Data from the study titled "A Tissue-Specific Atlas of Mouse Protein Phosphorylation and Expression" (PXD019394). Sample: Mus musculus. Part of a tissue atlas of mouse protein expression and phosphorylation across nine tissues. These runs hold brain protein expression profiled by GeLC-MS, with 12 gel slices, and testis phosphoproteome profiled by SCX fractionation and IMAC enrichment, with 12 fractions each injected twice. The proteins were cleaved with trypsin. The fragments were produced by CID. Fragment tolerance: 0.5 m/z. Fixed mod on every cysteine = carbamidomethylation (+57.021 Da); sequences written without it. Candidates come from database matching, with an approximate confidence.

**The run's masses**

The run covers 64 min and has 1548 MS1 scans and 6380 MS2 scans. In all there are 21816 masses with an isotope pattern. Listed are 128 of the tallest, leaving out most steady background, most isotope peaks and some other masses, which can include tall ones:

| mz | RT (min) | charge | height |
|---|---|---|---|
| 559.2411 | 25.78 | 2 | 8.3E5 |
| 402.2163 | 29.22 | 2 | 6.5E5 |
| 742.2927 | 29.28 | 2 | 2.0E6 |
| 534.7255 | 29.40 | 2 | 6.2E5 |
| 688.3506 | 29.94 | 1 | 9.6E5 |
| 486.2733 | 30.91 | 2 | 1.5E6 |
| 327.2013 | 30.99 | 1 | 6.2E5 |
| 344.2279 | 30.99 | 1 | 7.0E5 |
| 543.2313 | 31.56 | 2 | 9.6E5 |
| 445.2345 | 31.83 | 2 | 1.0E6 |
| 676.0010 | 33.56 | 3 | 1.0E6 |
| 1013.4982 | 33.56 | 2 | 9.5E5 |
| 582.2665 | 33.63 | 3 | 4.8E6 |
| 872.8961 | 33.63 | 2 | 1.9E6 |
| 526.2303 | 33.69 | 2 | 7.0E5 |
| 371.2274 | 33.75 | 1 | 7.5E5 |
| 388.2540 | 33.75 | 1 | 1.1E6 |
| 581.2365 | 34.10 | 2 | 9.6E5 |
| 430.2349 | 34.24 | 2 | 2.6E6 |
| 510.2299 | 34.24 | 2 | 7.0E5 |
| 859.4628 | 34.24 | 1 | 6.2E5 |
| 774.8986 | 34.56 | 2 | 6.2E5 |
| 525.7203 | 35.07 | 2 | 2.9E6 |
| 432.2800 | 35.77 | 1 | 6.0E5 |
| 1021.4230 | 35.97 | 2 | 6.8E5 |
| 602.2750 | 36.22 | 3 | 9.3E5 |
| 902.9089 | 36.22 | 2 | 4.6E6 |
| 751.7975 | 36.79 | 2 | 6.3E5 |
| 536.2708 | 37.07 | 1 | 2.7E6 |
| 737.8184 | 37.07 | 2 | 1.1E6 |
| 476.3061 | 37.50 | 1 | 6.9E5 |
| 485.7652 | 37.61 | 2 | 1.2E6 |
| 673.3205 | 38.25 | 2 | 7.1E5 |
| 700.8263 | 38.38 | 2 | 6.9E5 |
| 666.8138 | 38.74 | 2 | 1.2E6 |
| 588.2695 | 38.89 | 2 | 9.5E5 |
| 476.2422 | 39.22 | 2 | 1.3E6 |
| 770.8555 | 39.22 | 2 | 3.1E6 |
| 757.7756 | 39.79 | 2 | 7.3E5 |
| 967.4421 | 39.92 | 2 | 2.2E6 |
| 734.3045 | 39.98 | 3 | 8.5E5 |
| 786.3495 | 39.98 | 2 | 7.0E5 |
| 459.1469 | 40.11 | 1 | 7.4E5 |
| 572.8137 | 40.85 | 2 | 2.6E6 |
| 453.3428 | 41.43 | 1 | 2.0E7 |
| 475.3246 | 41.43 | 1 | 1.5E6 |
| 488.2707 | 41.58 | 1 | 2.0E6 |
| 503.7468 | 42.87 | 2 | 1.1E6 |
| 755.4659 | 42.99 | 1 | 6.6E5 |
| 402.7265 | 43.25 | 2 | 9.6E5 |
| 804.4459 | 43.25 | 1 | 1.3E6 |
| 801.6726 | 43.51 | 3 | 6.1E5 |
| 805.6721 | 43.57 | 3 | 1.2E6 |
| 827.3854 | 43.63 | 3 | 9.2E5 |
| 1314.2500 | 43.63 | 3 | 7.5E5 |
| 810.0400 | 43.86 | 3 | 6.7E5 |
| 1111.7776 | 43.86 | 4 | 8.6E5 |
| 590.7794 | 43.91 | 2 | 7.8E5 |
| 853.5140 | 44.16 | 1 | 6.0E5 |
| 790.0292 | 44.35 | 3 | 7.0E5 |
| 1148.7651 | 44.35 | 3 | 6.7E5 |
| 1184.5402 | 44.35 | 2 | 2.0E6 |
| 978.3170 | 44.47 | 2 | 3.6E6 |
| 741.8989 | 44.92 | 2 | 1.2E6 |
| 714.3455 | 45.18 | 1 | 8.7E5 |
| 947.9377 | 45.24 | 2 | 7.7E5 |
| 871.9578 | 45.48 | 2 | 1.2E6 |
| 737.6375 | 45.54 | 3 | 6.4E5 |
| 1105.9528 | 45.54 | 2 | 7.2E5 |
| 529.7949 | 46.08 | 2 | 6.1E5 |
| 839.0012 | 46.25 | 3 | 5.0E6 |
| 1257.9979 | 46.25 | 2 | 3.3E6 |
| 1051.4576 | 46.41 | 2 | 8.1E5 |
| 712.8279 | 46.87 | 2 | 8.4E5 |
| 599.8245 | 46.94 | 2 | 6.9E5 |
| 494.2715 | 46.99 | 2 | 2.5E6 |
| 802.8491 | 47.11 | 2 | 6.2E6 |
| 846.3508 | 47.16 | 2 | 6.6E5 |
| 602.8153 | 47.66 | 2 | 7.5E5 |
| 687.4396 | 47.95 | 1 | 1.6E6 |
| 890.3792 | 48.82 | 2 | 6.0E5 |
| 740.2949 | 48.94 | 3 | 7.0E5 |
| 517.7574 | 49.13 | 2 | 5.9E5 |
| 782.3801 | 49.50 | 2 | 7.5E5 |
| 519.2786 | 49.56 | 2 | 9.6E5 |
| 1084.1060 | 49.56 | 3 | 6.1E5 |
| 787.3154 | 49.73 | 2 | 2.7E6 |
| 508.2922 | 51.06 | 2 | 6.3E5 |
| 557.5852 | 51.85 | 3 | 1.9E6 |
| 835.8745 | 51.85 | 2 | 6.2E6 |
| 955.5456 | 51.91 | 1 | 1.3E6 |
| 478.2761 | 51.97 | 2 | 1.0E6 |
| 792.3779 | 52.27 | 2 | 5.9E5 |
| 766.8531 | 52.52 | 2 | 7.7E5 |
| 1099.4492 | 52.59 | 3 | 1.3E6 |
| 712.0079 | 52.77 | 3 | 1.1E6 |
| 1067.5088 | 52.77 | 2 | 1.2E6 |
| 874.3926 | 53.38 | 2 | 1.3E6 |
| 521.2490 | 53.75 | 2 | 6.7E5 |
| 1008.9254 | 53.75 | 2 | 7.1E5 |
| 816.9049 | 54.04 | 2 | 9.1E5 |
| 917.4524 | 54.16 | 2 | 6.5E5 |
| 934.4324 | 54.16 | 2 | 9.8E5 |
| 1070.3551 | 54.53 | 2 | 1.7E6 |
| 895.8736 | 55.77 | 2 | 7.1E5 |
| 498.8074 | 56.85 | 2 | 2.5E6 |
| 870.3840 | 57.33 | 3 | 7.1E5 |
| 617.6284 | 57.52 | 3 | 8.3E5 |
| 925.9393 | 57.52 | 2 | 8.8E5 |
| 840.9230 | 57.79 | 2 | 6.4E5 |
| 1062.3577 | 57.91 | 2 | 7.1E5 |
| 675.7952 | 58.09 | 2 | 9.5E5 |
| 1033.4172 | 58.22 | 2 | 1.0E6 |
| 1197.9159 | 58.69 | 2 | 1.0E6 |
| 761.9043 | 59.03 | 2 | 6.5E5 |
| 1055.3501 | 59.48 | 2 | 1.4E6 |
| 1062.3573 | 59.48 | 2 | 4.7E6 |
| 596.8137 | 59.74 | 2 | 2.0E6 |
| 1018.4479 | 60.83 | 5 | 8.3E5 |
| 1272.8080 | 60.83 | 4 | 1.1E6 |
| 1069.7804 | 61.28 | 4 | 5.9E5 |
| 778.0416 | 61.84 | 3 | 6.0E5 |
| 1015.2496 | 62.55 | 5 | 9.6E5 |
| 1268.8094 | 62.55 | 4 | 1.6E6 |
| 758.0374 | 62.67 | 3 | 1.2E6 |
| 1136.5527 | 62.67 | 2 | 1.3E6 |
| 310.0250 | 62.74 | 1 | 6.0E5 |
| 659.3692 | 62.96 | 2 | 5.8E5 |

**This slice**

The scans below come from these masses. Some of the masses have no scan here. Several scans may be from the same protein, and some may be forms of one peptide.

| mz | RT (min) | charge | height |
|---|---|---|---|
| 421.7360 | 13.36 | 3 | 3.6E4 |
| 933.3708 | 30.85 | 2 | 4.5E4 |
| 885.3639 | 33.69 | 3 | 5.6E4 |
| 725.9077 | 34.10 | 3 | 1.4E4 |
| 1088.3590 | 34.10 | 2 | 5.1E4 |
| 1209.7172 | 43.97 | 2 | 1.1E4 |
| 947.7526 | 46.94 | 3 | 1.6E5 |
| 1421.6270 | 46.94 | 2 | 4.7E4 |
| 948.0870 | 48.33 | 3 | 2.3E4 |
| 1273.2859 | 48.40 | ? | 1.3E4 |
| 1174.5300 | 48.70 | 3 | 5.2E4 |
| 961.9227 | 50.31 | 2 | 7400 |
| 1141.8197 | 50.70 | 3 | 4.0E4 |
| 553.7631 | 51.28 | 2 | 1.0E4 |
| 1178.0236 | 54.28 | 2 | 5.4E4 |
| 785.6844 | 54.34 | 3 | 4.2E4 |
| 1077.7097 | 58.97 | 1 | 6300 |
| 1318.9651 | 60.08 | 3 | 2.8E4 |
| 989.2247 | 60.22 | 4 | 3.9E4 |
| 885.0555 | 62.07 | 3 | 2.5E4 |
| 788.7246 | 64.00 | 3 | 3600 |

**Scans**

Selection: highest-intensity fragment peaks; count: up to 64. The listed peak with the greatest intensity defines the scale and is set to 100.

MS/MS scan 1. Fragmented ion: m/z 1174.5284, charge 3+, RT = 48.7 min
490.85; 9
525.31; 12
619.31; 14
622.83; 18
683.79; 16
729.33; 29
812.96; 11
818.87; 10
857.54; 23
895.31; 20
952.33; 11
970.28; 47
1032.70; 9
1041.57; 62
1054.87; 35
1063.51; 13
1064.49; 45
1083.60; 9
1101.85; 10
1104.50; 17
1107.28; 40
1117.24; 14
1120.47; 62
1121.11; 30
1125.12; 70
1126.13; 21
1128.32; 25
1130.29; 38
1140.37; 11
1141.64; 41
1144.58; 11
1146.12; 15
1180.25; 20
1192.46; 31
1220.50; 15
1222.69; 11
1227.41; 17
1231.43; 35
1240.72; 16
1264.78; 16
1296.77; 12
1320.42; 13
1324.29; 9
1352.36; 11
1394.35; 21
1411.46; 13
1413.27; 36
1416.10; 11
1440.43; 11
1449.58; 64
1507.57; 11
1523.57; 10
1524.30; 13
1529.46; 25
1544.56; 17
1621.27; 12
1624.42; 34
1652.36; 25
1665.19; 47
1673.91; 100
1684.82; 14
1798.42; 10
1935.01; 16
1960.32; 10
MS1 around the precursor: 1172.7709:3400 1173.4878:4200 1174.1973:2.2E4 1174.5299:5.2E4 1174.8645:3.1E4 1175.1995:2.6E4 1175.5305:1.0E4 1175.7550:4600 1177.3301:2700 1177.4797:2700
Top hit: GNNS[Phospho]AVGSNADLTIEEDEEEEPVALQQAQQVR at M+1
Confidence in the match: fairly high
Competing matches: GNNSAVGS[Phospho]NADLTIEEDEEEEPVALQQAQQVR at M+1, very low
Fragment assignments under the best match: {"729.33": "y6", "970.28": "y8", "1041.57": "y9", "1140.37": "y10", "619.31": "y11(2+)", "683.79": "y12(2+)", "812.96": "y14(2+)", "1064.49": "y18(2+)", "1120.47": "y19(2+)", "1227.41": "y21(2+)", "1320.42": "y23(2+)", "1449.58": "y26(2+)", "622.83": "b6", "1180.25": "b12", "1394.35": "b14", "1523.57": "b15", "1652.36": "b16", "1240.72": "b23(2+)", "1673.91": "b31(2+)", "1220.50": "y11-17", "1440.43": "y26-18(2+)", "1231.43": "b23-18(2+)", "1411.46": "b27-98(2+)", "952.33": "y8-18 or b10", "1141.64": "precursor-98(3+)"}

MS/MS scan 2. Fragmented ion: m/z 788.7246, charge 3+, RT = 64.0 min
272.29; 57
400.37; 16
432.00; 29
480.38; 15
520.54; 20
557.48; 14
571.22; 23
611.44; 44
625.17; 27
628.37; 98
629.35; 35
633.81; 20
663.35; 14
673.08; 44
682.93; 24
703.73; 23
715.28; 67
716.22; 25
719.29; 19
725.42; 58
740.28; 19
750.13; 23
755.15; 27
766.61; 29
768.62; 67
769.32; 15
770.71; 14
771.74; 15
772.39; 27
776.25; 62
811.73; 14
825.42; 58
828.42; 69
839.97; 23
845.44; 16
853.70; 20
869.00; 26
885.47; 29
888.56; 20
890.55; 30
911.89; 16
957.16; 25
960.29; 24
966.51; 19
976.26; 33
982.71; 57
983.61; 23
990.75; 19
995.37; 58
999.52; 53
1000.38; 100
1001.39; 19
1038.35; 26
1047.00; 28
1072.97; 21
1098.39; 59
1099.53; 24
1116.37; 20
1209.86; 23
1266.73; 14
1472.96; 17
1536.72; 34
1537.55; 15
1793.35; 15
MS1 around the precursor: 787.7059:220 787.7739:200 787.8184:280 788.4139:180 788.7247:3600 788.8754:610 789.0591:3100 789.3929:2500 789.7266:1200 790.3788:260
Top hit: TAS[Phospho]FGNILDVPEIVISGNGQPR
Confidence in the match: medium
Competing matches: T[Phospho]ASFGNILDVPEIVISGNGQPR, very low
Fragment assignments under the best match: {"272.29": "y2", "400.37": "y3", "571.22": "y5", "628.37": "y6", "715.28": "y7", "828.42": "y8", "1266.73": "y12", "633.81": "y12(2+)", "999.52": "b9", "1098.39": "b10", "719.29": "b13(2+)", "1536.72": "b14", "768.62": "b14(2+)", "825.42": "b15(2+)", "869.00": "b16(2+)", "982.71": "b19(2+)", "1000.38": "b10-98", "776.25": "b15-98(2+)", "888.56": "b17-18(2+)", "1047.00": "b20(2+) or b21-98(2+)", "629.35": "y6 isotope", "716.22": "y7 isotope", "1001.39": "b10-98 isotope", "1099.53": "b10 isotope", "1537.55": "b14 isotope"}

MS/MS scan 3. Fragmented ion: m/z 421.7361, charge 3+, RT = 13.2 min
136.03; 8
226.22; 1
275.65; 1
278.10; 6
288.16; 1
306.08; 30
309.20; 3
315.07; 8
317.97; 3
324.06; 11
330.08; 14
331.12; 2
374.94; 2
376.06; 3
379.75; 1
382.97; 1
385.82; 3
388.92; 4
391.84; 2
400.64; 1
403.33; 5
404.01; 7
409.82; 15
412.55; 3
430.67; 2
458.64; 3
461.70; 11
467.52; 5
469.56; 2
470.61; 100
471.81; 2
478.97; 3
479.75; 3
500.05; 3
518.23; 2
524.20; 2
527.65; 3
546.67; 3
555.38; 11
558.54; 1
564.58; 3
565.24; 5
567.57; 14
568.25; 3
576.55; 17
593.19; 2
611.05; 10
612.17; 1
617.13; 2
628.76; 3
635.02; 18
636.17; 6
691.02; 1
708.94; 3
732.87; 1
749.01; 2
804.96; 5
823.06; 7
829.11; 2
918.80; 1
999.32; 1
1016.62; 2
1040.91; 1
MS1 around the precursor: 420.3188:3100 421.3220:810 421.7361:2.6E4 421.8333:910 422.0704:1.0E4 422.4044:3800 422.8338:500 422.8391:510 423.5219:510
Top hit: unknown

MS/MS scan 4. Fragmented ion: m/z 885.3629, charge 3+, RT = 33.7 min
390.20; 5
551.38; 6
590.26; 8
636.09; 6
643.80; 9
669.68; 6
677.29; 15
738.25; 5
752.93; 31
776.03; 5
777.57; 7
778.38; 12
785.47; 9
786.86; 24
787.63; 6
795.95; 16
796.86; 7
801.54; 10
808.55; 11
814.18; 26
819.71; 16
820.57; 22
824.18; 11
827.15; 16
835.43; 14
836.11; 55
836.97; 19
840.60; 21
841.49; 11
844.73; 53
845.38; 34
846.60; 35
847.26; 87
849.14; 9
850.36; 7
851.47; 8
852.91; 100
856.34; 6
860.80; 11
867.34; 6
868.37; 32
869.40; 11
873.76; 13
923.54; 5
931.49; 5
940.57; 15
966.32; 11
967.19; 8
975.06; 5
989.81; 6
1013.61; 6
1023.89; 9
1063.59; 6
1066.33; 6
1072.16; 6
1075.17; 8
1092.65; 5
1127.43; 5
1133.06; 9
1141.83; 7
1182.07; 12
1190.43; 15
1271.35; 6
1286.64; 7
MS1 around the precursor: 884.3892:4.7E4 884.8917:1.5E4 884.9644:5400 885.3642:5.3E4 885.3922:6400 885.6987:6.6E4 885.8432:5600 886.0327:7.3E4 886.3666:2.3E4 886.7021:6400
Top hit: IATQS[Phospho]QRTPPGS[Phospho]PS[Phospho]SELSAEDQK
Confidence in the match: very low
Competing matches: IATQS[Phospho]QRTPPGS[Phospho]PSS[Phospho]ELSAEDQK, very low; IATQSQRT[Phospho]PPGS[Phospho]PS[Phospho]SELSAEDQK, very low; IATQSQRT[Phospho]PPGS[Phospho]PSS[Phospho]ELSAEDQK, very low
Fragment assignments under the best match: {"390.20": "y3", "590.26": "y5", "677.29": "y6", "636.09": "y11(2+)", "844.73": "y15(2+)", "824.18": "y21(3+)", "1271.35": "y22(2+)", "966.32": "b8", "1063.59": "b9", "1133.06": "b20(2+)", "1190.43": "b21(2+)", "846.60": "y16-98(2+)", "1072.16": "y19-98(2+)", "1286.64": "b12-98", "643.80": "b12-98(2+)", "776.03": "b14-98(2+)", "819.71": "b15-98(2+)", "940.57": "b17-98(2+)", "1023.89": "b18-18(2+)", "1141.83": "b21-98(2+)", "868.37": "b15(2+) or b8-98", "852.91": "precursor-98(3+)", "967.19": "b8 isotope"}

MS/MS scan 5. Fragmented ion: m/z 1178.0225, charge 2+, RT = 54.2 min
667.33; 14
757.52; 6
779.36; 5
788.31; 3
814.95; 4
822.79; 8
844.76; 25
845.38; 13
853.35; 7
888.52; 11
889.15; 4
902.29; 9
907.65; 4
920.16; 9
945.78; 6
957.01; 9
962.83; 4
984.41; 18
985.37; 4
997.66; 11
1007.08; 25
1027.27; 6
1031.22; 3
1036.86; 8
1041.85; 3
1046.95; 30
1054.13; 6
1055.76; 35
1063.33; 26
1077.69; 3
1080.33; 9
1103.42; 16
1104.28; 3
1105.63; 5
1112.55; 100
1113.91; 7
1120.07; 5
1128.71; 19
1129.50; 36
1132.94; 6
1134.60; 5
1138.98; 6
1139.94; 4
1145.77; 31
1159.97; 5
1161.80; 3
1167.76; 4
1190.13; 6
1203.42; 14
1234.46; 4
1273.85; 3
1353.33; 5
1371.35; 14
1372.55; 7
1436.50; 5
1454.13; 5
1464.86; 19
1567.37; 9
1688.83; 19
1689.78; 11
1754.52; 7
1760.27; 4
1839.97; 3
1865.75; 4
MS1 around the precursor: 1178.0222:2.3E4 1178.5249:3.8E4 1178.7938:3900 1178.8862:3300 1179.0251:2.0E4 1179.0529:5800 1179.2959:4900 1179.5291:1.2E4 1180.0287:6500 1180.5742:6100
Top hit: [Gln->pyro-Glu]-QGS[Phospho]EDSPRGPEPAPVGEEEVLL
Confidence in the match: low
Competing matches: [Gln->pyro-Glu]-QGSEDS[Phospho]PRGPEPAPVGEEEVLL, low
Fragment assignments under the best match: {"788.31": "y7", "984.41": "y9", "1688.83": "y16", "844.76": "y16(2+)", "888.52": "y17(2+)", "667.33": "b6", "920.16": "b8", "1203.42": "b11", "1371.35": "b13", "1567.37": "b15", "1112.55": "b21(2+)", "1134.60": "y11-18", "902.29": "b8-18", "1353.33": "b13-18", "1865.75": "b18-17", "1007.08": "b20-98(2+)", "1063.33": "b21-98(2+)", "1055.76": "y10 or b20(2+)", "1129.50": "precursor-98(2+)", "985.37": "y9 isotope", "1689.78": "y16 isotope"}

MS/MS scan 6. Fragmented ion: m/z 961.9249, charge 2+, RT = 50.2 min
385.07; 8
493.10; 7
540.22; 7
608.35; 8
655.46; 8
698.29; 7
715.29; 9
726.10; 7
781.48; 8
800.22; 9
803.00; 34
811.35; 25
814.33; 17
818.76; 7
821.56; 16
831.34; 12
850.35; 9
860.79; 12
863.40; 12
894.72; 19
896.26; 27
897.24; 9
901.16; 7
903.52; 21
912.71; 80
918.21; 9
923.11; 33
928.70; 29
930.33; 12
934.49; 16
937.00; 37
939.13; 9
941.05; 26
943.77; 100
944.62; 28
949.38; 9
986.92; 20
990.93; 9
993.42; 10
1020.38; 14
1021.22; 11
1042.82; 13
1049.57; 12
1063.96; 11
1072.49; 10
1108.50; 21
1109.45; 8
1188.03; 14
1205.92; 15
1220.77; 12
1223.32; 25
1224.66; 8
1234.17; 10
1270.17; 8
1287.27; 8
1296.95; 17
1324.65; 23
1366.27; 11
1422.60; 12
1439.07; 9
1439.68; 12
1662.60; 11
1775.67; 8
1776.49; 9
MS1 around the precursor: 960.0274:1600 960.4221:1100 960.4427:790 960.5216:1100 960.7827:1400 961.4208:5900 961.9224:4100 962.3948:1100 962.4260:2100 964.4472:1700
Top hit: SDS[Phospho]LDTDSSMDTTLILK at M+1
Confidence in the match: medium
Competing matches: S[Phospho]DSLDTDSSMDTTLILK at M+1, very low
Fragment assignments under the best match: {"934.49": "y8", "1108.50": "y10", "1223.32": "y11", "1324.65": "y12", "1439.68": "y13", "814.33": "b7", "901.16": "b8", "1234.17": "b11", "1662.60": "b15", "1775.67": "b16", "1422.60": "y13-17", "811.35": "y15-98(2+)", "385.07": "b4-98", "803.00": "b8-98 or y7", "912.71": "precursor-98(2+)", "1109.45": "y10 isotope", "1776.49": "b16 isotope"}

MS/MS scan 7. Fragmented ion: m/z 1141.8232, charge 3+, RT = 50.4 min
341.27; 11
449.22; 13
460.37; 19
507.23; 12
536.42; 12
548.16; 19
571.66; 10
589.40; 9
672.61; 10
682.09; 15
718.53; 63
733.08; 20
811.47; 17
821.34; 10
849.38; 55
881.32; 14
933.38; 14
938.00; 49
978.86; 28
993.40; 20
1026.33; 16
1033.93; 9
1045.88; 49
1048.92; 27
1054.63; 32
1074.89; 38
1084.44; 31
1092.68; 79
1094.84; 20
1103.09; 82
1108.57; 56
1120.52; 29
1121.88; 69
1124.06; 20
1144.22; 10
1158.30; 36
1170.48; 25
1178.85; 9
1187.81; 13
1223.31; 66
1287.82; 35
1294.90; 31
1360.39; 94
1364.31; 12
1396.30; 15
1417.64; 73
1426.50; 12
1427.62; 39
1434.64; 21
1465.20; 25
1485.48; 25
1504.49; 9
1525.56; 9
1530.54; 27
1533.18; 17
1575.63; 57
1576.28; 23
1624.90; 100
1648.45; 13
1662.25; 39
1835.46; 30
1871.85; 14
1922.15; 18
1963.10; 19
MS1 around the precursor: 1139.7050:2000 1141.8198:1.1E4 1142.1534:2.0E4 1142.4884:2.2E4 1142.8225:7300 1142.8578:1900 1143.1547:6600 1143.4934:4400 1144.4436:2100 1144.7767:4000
Top hit: LGGLLPAGGENGPEATDVS[Phospho]DEDEAAEMEDEAVR
Confidence in the match: fairly high
Fragment assignments: {"589.40": "y5", "849.38": "y7", "1120.52": "y10", "938.00": "y16(2+)", "1045.88": "y18(2+)", "1223.31": "y22(2+)", "1485.48": "y28(2+)", "341.27": "b4", "1434.64": "b16", "1575.63": "b31(2+)", "1533.18": "y29-18(2+)", "1426.50": "b29-98(2+)"}

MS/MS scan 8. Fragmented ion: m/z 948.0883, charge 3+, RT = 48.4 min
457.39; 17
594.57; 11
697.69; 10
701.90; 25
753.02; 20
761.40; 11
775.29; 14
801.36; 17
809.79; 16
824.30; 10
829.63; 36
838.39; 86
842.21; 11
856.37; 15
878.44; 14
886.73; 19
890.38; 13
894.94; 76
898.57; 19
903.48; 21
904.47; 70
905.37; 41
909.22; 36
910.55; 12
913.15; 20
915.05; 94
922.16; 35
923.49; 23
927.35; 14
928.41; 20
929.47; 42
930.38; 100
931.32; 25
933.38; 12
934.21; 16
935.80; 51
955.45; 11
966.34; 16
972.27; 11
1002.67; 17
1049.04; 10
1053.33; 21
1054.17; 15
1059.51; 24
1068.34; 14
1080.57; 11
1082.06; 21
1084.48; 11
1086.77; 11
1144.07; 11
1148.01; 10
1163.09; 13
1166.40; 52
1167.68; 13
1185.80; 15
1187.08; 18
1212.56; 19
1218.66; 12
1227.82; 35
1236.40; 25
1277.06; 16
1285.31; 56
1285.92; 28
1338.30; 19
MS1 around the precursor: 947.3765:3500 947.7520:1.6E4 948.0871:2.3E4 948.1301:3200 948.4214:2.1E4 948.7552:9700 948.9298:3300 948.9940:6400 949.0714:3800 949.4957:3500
Top hit: LTLSGSDS[Phospho]VILGDTTNGANDEEDGQPR at M+1
Confidence in the match: very low
Competing matches: LTLS[Phospho]GSDSVILGDTTNGANDEEDGQPR at M+1, very low; LTLSGS[Phospho]DSVILGDTTNGANDEEDGQPR at M+1, very low; LT[Phospho]LSGSDSVILGDTTNGANDEEDGQPR at M+1, very low
Fragment assignments under the best match: {"1059.51": "y9", "701.90": "y13(2+)", "809.79": "y15(2+)", "838.39": "y16(2+)", "894.94": "y17(2+)", "1084.48": "y20(2+)", "1185.80": "y22(2+)", "1053.33": "b10", "1166.40": "b11", "856.37": "b17(2+)", "927.35": "y8-18", "955.45": "b10-98", "1144.07": "b23-98(2+)", "1212.56": "b24-18(2+)", "1236.40": "b25-98(2+)", "1285.31": "b25(2+) or b26-98(2+)", "915.05": "precursor-98(3+)", "1054.17": "b10 isotope"}

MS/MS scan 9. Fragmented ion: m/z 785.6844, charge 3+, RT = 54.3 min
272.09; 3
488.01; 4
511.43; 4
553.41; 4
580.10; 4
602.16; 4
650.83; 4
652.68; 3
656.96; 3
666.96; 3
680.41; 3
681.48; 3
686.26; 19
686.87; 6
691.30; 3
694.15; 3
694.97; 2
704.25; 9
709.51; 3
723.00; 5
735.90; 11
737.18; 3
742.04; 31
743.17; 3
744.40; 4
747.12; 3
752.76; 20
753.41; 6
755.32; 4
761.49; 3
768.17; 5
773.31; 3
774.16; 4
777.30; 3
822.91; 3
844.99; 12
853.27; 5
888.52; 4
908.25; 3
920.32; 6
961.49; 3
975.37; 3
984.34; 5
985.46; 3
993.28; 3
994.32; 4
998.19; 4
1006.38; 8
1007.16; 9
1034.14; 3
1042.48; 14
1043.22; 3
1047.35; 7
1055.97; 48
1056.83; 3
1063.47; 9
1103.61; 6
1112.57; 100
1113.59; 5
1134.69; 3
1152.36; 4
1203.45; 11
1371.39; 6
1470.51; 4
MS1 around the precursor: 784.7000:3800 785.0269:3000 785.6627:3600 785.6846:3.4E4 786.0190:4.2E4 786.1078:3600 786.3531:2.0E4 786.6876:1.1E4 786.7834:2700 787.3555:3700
Top hit: [Gln->pyro-Glu]-QGS[Phospho]EDSPRGPEPAPVGEEEVLL
Confidence in the match: medium
Competing matches: [Gln->pyro-Glu]-QGSEDS[Phospho]PRGPEPAPVGEEEVLL, very low
Fragment assignments under the best match: {"844.99": "y16(2+)", "888.52": "y17(2+)", "580.10": "b5", "920.32": "b8", "1203.45": "b11", "650.83": "b12(2+)", "1371.39": "b13", "1006.38": "b19(2+)", "1055.97": "b20(2+)", "1112.57": "b21(2+)", "553.41": "b11-98(2+)", "1007.16": "b20-98(2+)", "1063.47": "b21-98(2+)", "686.26": "b13(2+) or b14-98(2+)"}

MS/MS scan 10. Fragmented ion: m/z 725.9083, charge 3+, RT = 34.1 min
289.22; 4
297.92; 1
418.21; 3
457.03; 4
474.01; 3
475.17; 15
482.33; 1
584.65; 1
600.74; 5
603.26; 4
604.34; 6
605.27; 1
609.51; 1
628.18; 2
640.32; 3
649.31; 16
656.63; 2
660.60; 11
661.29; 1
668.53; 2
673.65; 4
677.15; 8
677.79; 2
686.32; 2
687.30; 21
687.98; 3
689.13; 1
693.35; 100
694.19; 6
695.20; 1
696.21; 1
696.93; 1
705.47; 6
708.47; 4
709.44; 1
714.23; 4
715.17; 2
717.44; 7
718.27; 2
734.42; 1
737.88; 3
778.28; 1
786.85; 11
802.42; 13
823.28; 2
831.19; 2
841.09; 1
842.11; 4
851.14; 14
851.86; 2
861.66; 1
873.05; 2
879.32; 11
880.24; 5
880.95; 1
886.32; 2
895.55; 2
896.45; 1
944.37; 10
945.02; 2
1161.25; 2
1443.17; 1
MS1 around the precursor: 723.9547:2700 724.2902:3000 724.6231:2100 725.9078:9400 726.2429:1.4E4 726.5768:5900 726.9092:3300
Top hit: IACEEEFS[Phospho]DS[Phospho]DEEGEGGR
Confidence in the match: high
Fragment assignments: {"289.22": "y3", "418.21": "y4", "475.17": "y5", "604.34": "y6", "649.31": "y11(2+)", "851.86": "y14(2+)", "603.26": "b5", "879.32": "b7", "1161.25": "b9", "786.85": "b12(2+)", "851.14": "b13(2+)", "944.37": "b15(2+)", "640.32": "y11-18(2+)", "737.88": "b12-98(2+)", "802.42": "b13-98(2+)", "895.55": "b15-98(2+)", "693.35": "precursor-98(3+)", "605.27": "y6 isotope", "880.24": "b7 isotope"}

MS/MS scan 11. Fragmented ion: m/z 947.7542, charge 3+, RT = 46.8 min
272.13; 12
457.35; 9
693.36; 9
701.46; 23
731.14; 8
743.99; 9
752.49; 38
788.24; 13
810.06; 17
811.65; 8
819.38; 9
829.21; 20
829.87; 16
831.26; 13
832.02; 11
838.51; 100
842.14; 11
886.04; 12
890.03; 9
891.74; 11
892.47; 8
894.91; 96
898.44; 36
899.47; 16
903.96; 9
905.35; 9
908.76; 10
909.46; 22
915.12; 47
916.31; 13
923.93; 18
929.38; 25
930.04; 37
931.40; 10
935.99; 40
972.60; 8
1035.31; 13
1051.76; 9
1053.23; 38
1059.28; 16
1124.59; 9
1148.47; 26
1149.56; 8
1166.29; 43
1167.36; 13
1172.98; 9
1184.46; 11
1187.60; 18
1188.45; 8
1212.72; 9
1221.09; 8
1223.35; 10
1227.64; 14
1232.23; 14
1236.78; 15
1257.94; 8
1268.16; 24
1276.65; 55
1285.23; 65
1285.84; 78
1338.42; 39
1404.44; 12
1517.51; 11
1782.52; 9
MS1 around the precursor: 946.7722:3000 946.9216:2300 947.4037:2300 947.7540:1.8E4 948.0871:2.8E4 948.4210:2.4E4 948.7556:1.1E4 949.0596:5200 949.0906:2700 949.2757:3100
Top hit: LTLSGSDS[Phospho]VILGDTTNGANDEEDGQPR
Confidence in the match: very low
Competing matches: LTLS[Phospho]GSDSVILGDTTNGANDEEDGQPR, very low; LTLSGS[Phospho]DSVILGDTTNGANDEEDGQPR, very low; LT[Phospho]LSGSDSVILGDTTNGANDEEDGQPR, very low
Fragment assignments under the best match: {"272.13": "y2", "1059.28": "y9", "752.49": "y14(2+)", "810.06": "y15(2+)", "838.51": "y16(2+)", "894.91": "y17(2+)", "1257.94": "y24(2+)", "1053.23": "b10", "1166.29": "b11", "1223.35": "b12", "1338.42": "b13", "1782.52": "b18", "891.74": "b18(2+)", "1221.09": "b24(2+)", "1285.84": "b25(2+)", "829.21": "y16-18(2+)", "842.14": "b9-98", "1148.47": "b11-18", "1236.78": "b25-98(2+)", "1276.65": "b25-18(2+)", "701.46": "y13(2+) or y6", "1035.31": "b10-18 or y20-98(2+)", "915.12": "precursor-98(3+)", "1149.56": "b11-18 isotope", "1167.36": "b11 isotope"}

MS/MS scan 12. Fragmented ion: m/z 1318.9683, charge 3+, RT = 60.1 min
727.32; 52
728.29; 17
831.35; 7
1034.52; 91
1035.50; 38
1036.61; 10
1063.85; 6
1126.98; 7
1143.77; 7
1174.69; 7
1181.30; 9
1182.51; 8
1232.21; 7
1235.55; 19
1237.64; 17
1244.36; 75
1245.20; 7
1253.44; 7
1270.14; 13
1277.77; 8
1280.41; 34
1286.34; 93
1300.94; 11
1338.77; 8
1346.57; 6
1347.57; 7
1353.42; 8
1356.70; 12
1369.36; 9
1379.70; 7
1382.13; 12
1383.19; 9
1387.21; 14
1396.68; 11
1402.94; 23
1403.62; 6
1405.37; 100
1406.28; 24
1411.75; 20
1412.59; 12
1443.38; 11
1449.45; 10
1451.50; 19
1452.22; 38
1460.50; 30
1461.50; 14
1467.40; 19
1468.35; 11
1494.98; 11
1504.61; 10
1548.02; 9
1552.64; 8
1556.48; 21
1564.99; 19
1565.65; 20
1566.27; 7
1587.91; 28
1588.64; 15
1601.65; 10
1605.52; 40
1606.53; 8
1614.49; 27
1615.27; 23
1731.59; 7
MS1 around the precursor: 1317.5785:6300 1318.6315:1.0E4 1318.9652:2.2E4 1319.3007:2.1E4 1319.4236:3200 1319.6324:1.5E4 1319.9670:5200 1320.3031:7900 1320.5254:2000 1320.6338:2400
Top hit: FTSSQTQS[Phospho]PTPPKPPS[Phospho]PSFELGLSNFPPLPGAAGNLK at M+1
Confidence in the match: low
Competing matches: FTSS[Phospho]QTQSPTPPKPPS[Phospho]PSFELGLSNFPPLPGAAGNLK at M+1, very low; FTS[Phospho]SQTQSPTPPKPPS[Phospho]PSFELGLSNFPPLPGAAGNLK at M+1, very low; FTSSQTQS[Phospho]PTPPKPPSPS[Phospho]FELGLSNFPPLPGAAGNLK at M+1, very low
Fragment assignments under the best match: {"727.32": "y8", "1034.52": "y11", "1552.64": "y16", "1063.85": "y21(2+)", "1244.36": "y24(2+)", "1356.70": "y26(2+)", "1405.37": "y27(2+)", "1504.61": "y29(2+)", "1587.91": "y30(2+)", "1467.40": "b13", "831.35": "b15(2+)", "1387.21": "b25(2+)", "1614.49": "b29(2+)", "1347.57": "y26-18(2+)", "1449.45": "b13-18", "1237.64": "b23-98(2+)", "1411.75": "b26-98(2+)", "1565.65": "b29-98(2+)", "1181.30": "b22-98(2+) or y12", "1460.50": "b26(2+) or b27-98(2+)", "1605.52": "b29-18(2+) or b29-17(2+)", "1286.34": "precursor-98(3+)", "728.29": "y8 isotope", "1035.50": "y11 isotope", "1468.35": "b13 isotope"}

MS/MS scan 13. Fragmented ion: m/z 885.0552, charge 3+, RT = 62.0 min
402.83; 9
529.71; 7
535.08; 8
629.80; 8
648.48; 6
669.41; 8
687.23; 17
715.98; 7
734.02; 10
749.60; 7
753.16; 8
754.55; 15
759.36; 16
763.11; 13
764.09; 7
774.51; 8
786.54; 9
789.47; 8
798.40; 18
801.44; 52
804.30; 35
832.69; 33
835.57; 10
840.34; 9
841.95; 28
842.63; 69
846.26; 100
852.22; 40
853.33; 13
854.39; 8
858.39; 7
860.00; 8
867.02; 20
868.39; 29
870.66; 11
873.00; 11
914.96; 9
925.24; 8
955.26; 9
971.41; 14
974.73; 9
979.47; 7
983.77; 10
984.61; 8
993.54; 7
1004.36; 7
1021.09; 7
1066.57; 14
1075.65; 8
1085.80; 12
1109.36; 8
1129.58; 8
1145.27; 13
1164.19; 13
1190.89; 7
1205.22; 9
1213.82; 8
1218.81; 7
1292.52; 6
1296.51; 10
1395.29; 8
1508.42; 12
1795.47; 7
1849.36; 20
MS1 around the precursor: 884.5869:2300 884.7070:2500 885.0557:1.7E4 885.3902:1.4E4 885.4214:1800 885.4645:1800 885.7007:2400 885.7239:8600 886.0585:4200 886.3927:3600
Top hit: SESGGLGVSMVEYVLSSS[Phospho]PGDSCLR
Confidence in the match: high
Fragment assignments: {"535.08": "y4", "804.30": "y7", "402.83": "y7(2+)", "971.41": "y8", "529.71": "y9(2+)", "1145.27": "y10", "629.80": "y11(2+)", "983.77": "y17(2+)", "1218.81": "y23(2+)", "687.23": "b8", "1004.36": "b11", "1296.51": "b13", "1395.29": "b14", "1508.42": "b15", "798.40": "b16(2+)", "841.95": "b17(2+)", "1109.36": "y20-18(2+)", "789.47": "b16-18(2+)", "832.69": "b17-18(2+)", "993.54": "b20-18(2+)", "1190.89": "b24-98(2+)", "852.22": "precursor-98(3+)"}

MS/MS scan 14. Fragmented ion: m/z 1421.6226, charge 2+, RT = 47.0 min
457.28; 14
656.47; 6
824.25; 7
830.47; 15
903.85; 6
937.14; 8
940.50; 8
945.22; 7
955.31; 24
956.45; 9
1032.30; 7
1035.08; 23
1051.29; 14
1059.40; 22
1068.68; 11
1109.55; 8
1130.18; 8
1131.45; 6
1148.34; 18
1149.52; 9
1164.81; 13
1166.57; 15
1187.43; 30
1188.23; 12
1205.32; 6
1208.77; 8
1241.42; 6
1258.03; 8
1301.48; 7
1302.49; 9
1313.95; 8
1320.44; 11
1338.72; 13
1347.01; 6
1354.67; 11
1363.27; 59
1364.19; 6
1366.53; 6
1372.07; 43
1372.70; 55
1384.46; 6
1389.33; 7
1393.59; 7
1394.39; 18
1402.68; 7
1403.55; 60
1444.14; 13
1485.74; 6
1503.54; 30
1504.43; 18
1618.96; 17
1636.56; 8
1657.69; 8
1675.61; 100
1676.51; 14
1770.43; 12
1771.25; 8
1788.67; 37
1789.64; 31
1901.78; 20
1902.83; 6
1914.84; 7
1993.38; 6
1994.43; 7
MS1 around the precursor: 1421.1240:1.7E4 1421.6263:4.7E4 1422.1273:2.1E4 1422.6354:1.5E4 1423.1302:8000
Top hit: LTLSGS[Phospho]DSVILGDTTNGANDEEDGQPR at M+1
Confidence in the match: low
Competing matches: LTLS[Phospho]GSDSVILGDTTNGANDEEDGQPR at M+1, very low; LTLSGSDS[Phospho]VILGDTTNGANDEEDGQPR at M+1, very low
Fragment assignments under the best match: {"457.28": "y4", "830.47": "y7", "945.22": "y8", "1059.40": "y9", "1130.18": "y10", "1187.43": "y11", "1301.48": "y12", "1402.68": "y13", "1503.54": "y14", "1675.61": "y16", "1788.67": "y17", "1901.78": "y18", "1313.95": "y25(2+)", "940.50": "b9", "1166.57": "b11", "1338.72": "b13", "1384.46": "y13-18", "1485.74": "y14-18", "1657.69": "y16-18", "1208.77": "y24-98(2+)", "656.47": "b7-98", "824.25": "b8-17", "955.31": "b10-98", "1068.68": "b11-98", "1148.34": "b11-18", "1320.44": "b13-18", "1636.56": "b16-18", "1372.07": "precursor-98(2+)", "956.45": "b10-98 isotope", "1149.52": "b11-18 isotope", "1504.43": "y14 isotope", "1676.51": "y16 isotope", "1789.64": "y17 isotope", "1902.83": "y18 isotope"}

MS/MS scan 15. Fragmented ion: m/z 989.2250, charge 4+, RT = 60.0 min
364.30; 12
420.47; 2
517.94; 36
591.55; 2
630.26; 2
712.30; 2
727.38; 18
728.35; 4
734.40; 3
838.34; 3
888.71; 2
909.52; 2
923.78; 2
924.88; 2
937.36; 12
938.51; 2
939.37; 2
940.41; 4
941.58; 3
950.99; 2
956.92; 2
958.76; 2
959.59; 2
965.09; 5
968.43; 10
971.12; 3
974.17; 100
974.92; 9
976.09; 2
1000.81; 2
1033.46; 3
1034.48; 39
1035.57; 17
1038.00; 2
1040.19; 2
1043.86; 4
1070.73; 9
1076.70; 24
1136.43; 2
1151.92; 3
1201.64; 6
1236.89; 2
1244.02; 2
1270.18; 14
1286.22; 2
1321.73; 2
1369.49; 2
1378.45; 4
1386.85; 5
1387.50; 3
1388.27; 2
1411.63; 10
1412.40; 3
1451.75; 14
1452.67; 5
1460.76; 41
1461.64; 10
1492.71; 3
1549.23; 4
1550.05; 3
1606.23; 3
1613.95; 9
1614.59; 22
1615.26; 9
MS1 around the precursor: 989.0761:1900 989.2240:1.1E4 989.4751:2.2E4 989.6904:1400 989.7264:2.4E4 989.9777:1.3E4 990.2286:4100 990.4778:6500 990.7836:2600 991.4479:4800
Top hit: FTSSQTQS[Phospho]PTPPKPPS[Phospho]PSFELGLSNFPPLPGAAGNLK
Confidence in the match: very low
Competing matches: FTSSQTQSPT[Phospho]PPKPPS[Phospho]PSFELGLSNFPPLPGAAGNLK, very low; FTSS[Phospho]QTQSPTPPKPPS[Phospho]PSFELGLSNFPPLPGAAGNLK, very low; FTS[Phospho]SQTQSPTPPKPPS[Phospho]PSFELGLSNFPPLPGAAGNLK, very low
Fragment assignments under the best match: {"727.38": "y8", "364.30": "y8(2+)", "1034.48": "y11", "517.94": "y11(2+)", "591.55": "y12(2+)", "1201.64": "b21(2+)", "1460.76": "b26(2+)", "1614.59": "b29(2+)", "1411.63": "b26-98(2+)", "1451.75": "b26-18(2+)", "937.36": "y10 or y27(3+)", "728.35": "y8 isotope", "1035.57": "y11 isotope"}

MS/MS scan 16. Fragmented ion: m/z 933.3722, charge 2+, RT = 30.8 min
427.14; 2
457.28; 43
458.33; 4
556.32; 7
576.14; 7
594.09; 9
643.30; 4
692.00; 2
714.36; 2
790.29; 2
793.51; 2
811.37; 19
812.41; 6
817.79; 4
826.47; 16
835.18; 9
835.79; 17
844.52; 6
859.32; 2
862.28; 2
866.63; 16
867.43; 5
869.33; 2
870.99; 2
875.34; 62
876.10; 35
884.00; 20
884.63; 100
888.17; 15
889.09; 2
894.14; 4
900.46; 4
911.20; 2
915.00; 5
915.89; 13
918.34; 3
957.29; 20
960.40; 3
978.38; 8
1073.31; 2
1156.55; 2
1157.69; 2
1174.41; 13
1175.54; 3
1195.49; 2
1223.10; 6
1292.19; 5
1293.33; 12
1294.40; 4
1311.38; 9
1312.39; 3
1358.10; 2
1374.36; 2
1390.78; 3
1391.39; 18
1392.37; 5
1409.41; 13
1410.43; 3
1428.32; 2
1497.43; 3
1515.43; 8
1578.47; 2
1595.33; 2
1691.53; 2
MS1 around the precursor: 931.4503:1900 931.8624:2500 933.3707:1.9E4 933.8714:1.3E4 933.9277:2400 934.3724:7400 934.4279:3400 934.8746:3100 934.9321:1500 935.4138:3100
Top hit: RNS[Phospho]SS[Phospho]PVS[Phospho]PASVPGQR
Confidence in the match: low
Competing matches: RNSS[Phospho]S[Phospho]PVS[Phospho]PASVPGQR, low
Fragment assignments under the best match: {"457.28": "y4", "556.32": "y5", "643.30": "y6", "714.36": "y7", "811.37": "y8", "978.38": "y9", "1174.41": "y11", "692.00": "b5", "888.17": "b7", "1409.41": "b12", "793.51": "y8-18", "960.40": "y9-18", "1156.55": "y11-18", "1497.43": "y14-98", "1578.47": "y14-17", "427.14": "b4-98", "594.09": "b5-98", "790.29": "b7-98", "957.29": "b8-98", "1293.33": "b11-17", "1311.38": "b12-98", "1391.39": "b12-18", "884.63": "precursor-98(2+)", "458.33": "y4 isotope", "812.41": "y8 isotope", "889.09": "b7 isotope", "1175.54": "y11 isotope", "1294.40": "b11-17 isotope", "1312.39": "b12-98 isotope"}

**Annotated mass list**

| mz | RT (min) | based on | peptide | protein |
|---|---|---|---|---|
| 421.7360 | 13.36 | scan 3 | unknown | - |
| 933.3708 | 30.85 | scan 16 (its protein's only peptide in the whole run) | RNS[Phospho]SS[Phospho]PVS[Phospho]PASVPGQR (site uncertain) | Irf2bpl (rests on one peptide) |
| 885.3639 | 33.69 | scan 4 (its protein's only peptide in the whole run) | IATQS[Phospho]QRTPPGS[Phospho]PS[Phospho]SELSAEDQK (only a guess) | Spice1, if the peptide is right (rests on one peptide) |
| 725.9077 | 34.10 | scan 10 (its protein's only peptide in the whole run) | IACEEEFS[Phospho]DS[Phospho]DEEGEGGR | Hdac1 (rests on one peptide) |
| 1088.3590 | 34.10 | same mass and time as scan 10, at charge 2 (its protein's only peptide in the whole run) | IACEEEFS[Phospho]DS[Phospho]DEEGEGGR | Hdac1 (rests on one peptide) |
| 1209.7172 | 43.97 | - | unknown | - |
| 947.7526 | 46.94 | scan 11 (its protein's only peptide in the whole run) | LTLSGSDS[Phospho]VILGDTTNGANDEEDGQPR (site uncertain) | Serinc3 (rests on one peptide) |
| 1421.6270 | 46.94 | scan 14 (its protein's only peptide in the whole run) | LTLSGS[Phospho]DSVILGDTTNGANDEEDGQPR at M+1 (site uncertain) | Serinc3 (rests on one peptide) |
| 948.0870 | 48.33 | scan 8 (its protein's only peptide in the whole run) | LTLSGSDS[Phospho]VILGDTTNGANDEEDGQPR at M+1 (site uncertain) | Serinc3 (rests on one peptide) |
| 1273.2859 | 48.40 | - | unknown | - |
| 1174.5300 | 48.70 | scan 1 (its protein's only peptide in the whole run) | GNNS[Phospho]AVGSNADLTIEEDEEEEPVALQQAQQVR at M+1 (site uncertain) | Cavin2 (rests on one peptide) |
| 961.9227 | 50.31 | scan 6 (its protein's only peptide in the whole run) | SDS[Phospho]LDTDSSMDTTLILK at M+1 (site uncertain) | Cep170 (rests on one peptide) |
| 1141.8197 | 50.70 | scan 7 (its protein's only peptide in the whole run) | LGGLLPAGGENGPEATDVS[Phospho]DEDEAAEMEDEAVR | Plcd1 (rests on one peptide) |
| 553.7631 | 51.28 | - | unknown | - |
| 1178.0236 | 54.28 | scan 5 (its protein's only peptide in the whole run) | [Gln->pyro-Glu]-QGS[Phospho]EDSPRGPEPAPVGEEEVLL (site uncertain) | Camkk2 (rests on one peptide) |
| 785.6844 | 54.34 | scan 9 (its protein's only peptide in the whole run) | [Gln->pyro-Glu]-QGS[Phospho]EDSPRGPEPAPVGEEEVLL (site uncertain) | Camkk2 (rests on one peptide) |
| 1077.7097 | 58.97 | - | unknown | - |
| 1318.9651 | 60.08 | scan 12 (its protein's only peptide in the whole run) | FTSSQTQS[Phospho]PTPPKPPS[Phospho]PSFELGLSNFPPLPGAAGNLK at M+1 (only a guess) | Larp4b, if the peptide is right (rests on one peptide) |
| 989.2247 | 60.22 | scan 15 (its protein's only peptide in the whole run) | FTSSQTQS[Phospho]PTPPKPPS[Phospho]PSFELGLSNFPPLPGAAGNLK (only a guess) | Larp4b, if the peptide is right (rests on one peptide) |
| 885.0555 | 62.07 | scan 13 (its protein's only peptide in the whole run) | SESGGLGVSMVEYVLSSS[Phospho]PGDSCLR | Pum1 (rests on one peptide) |
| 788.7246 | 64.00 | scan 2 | TAS[Phospho]FGNILDVPEIVISGNGQPR (site uncertain) | Map3k7 |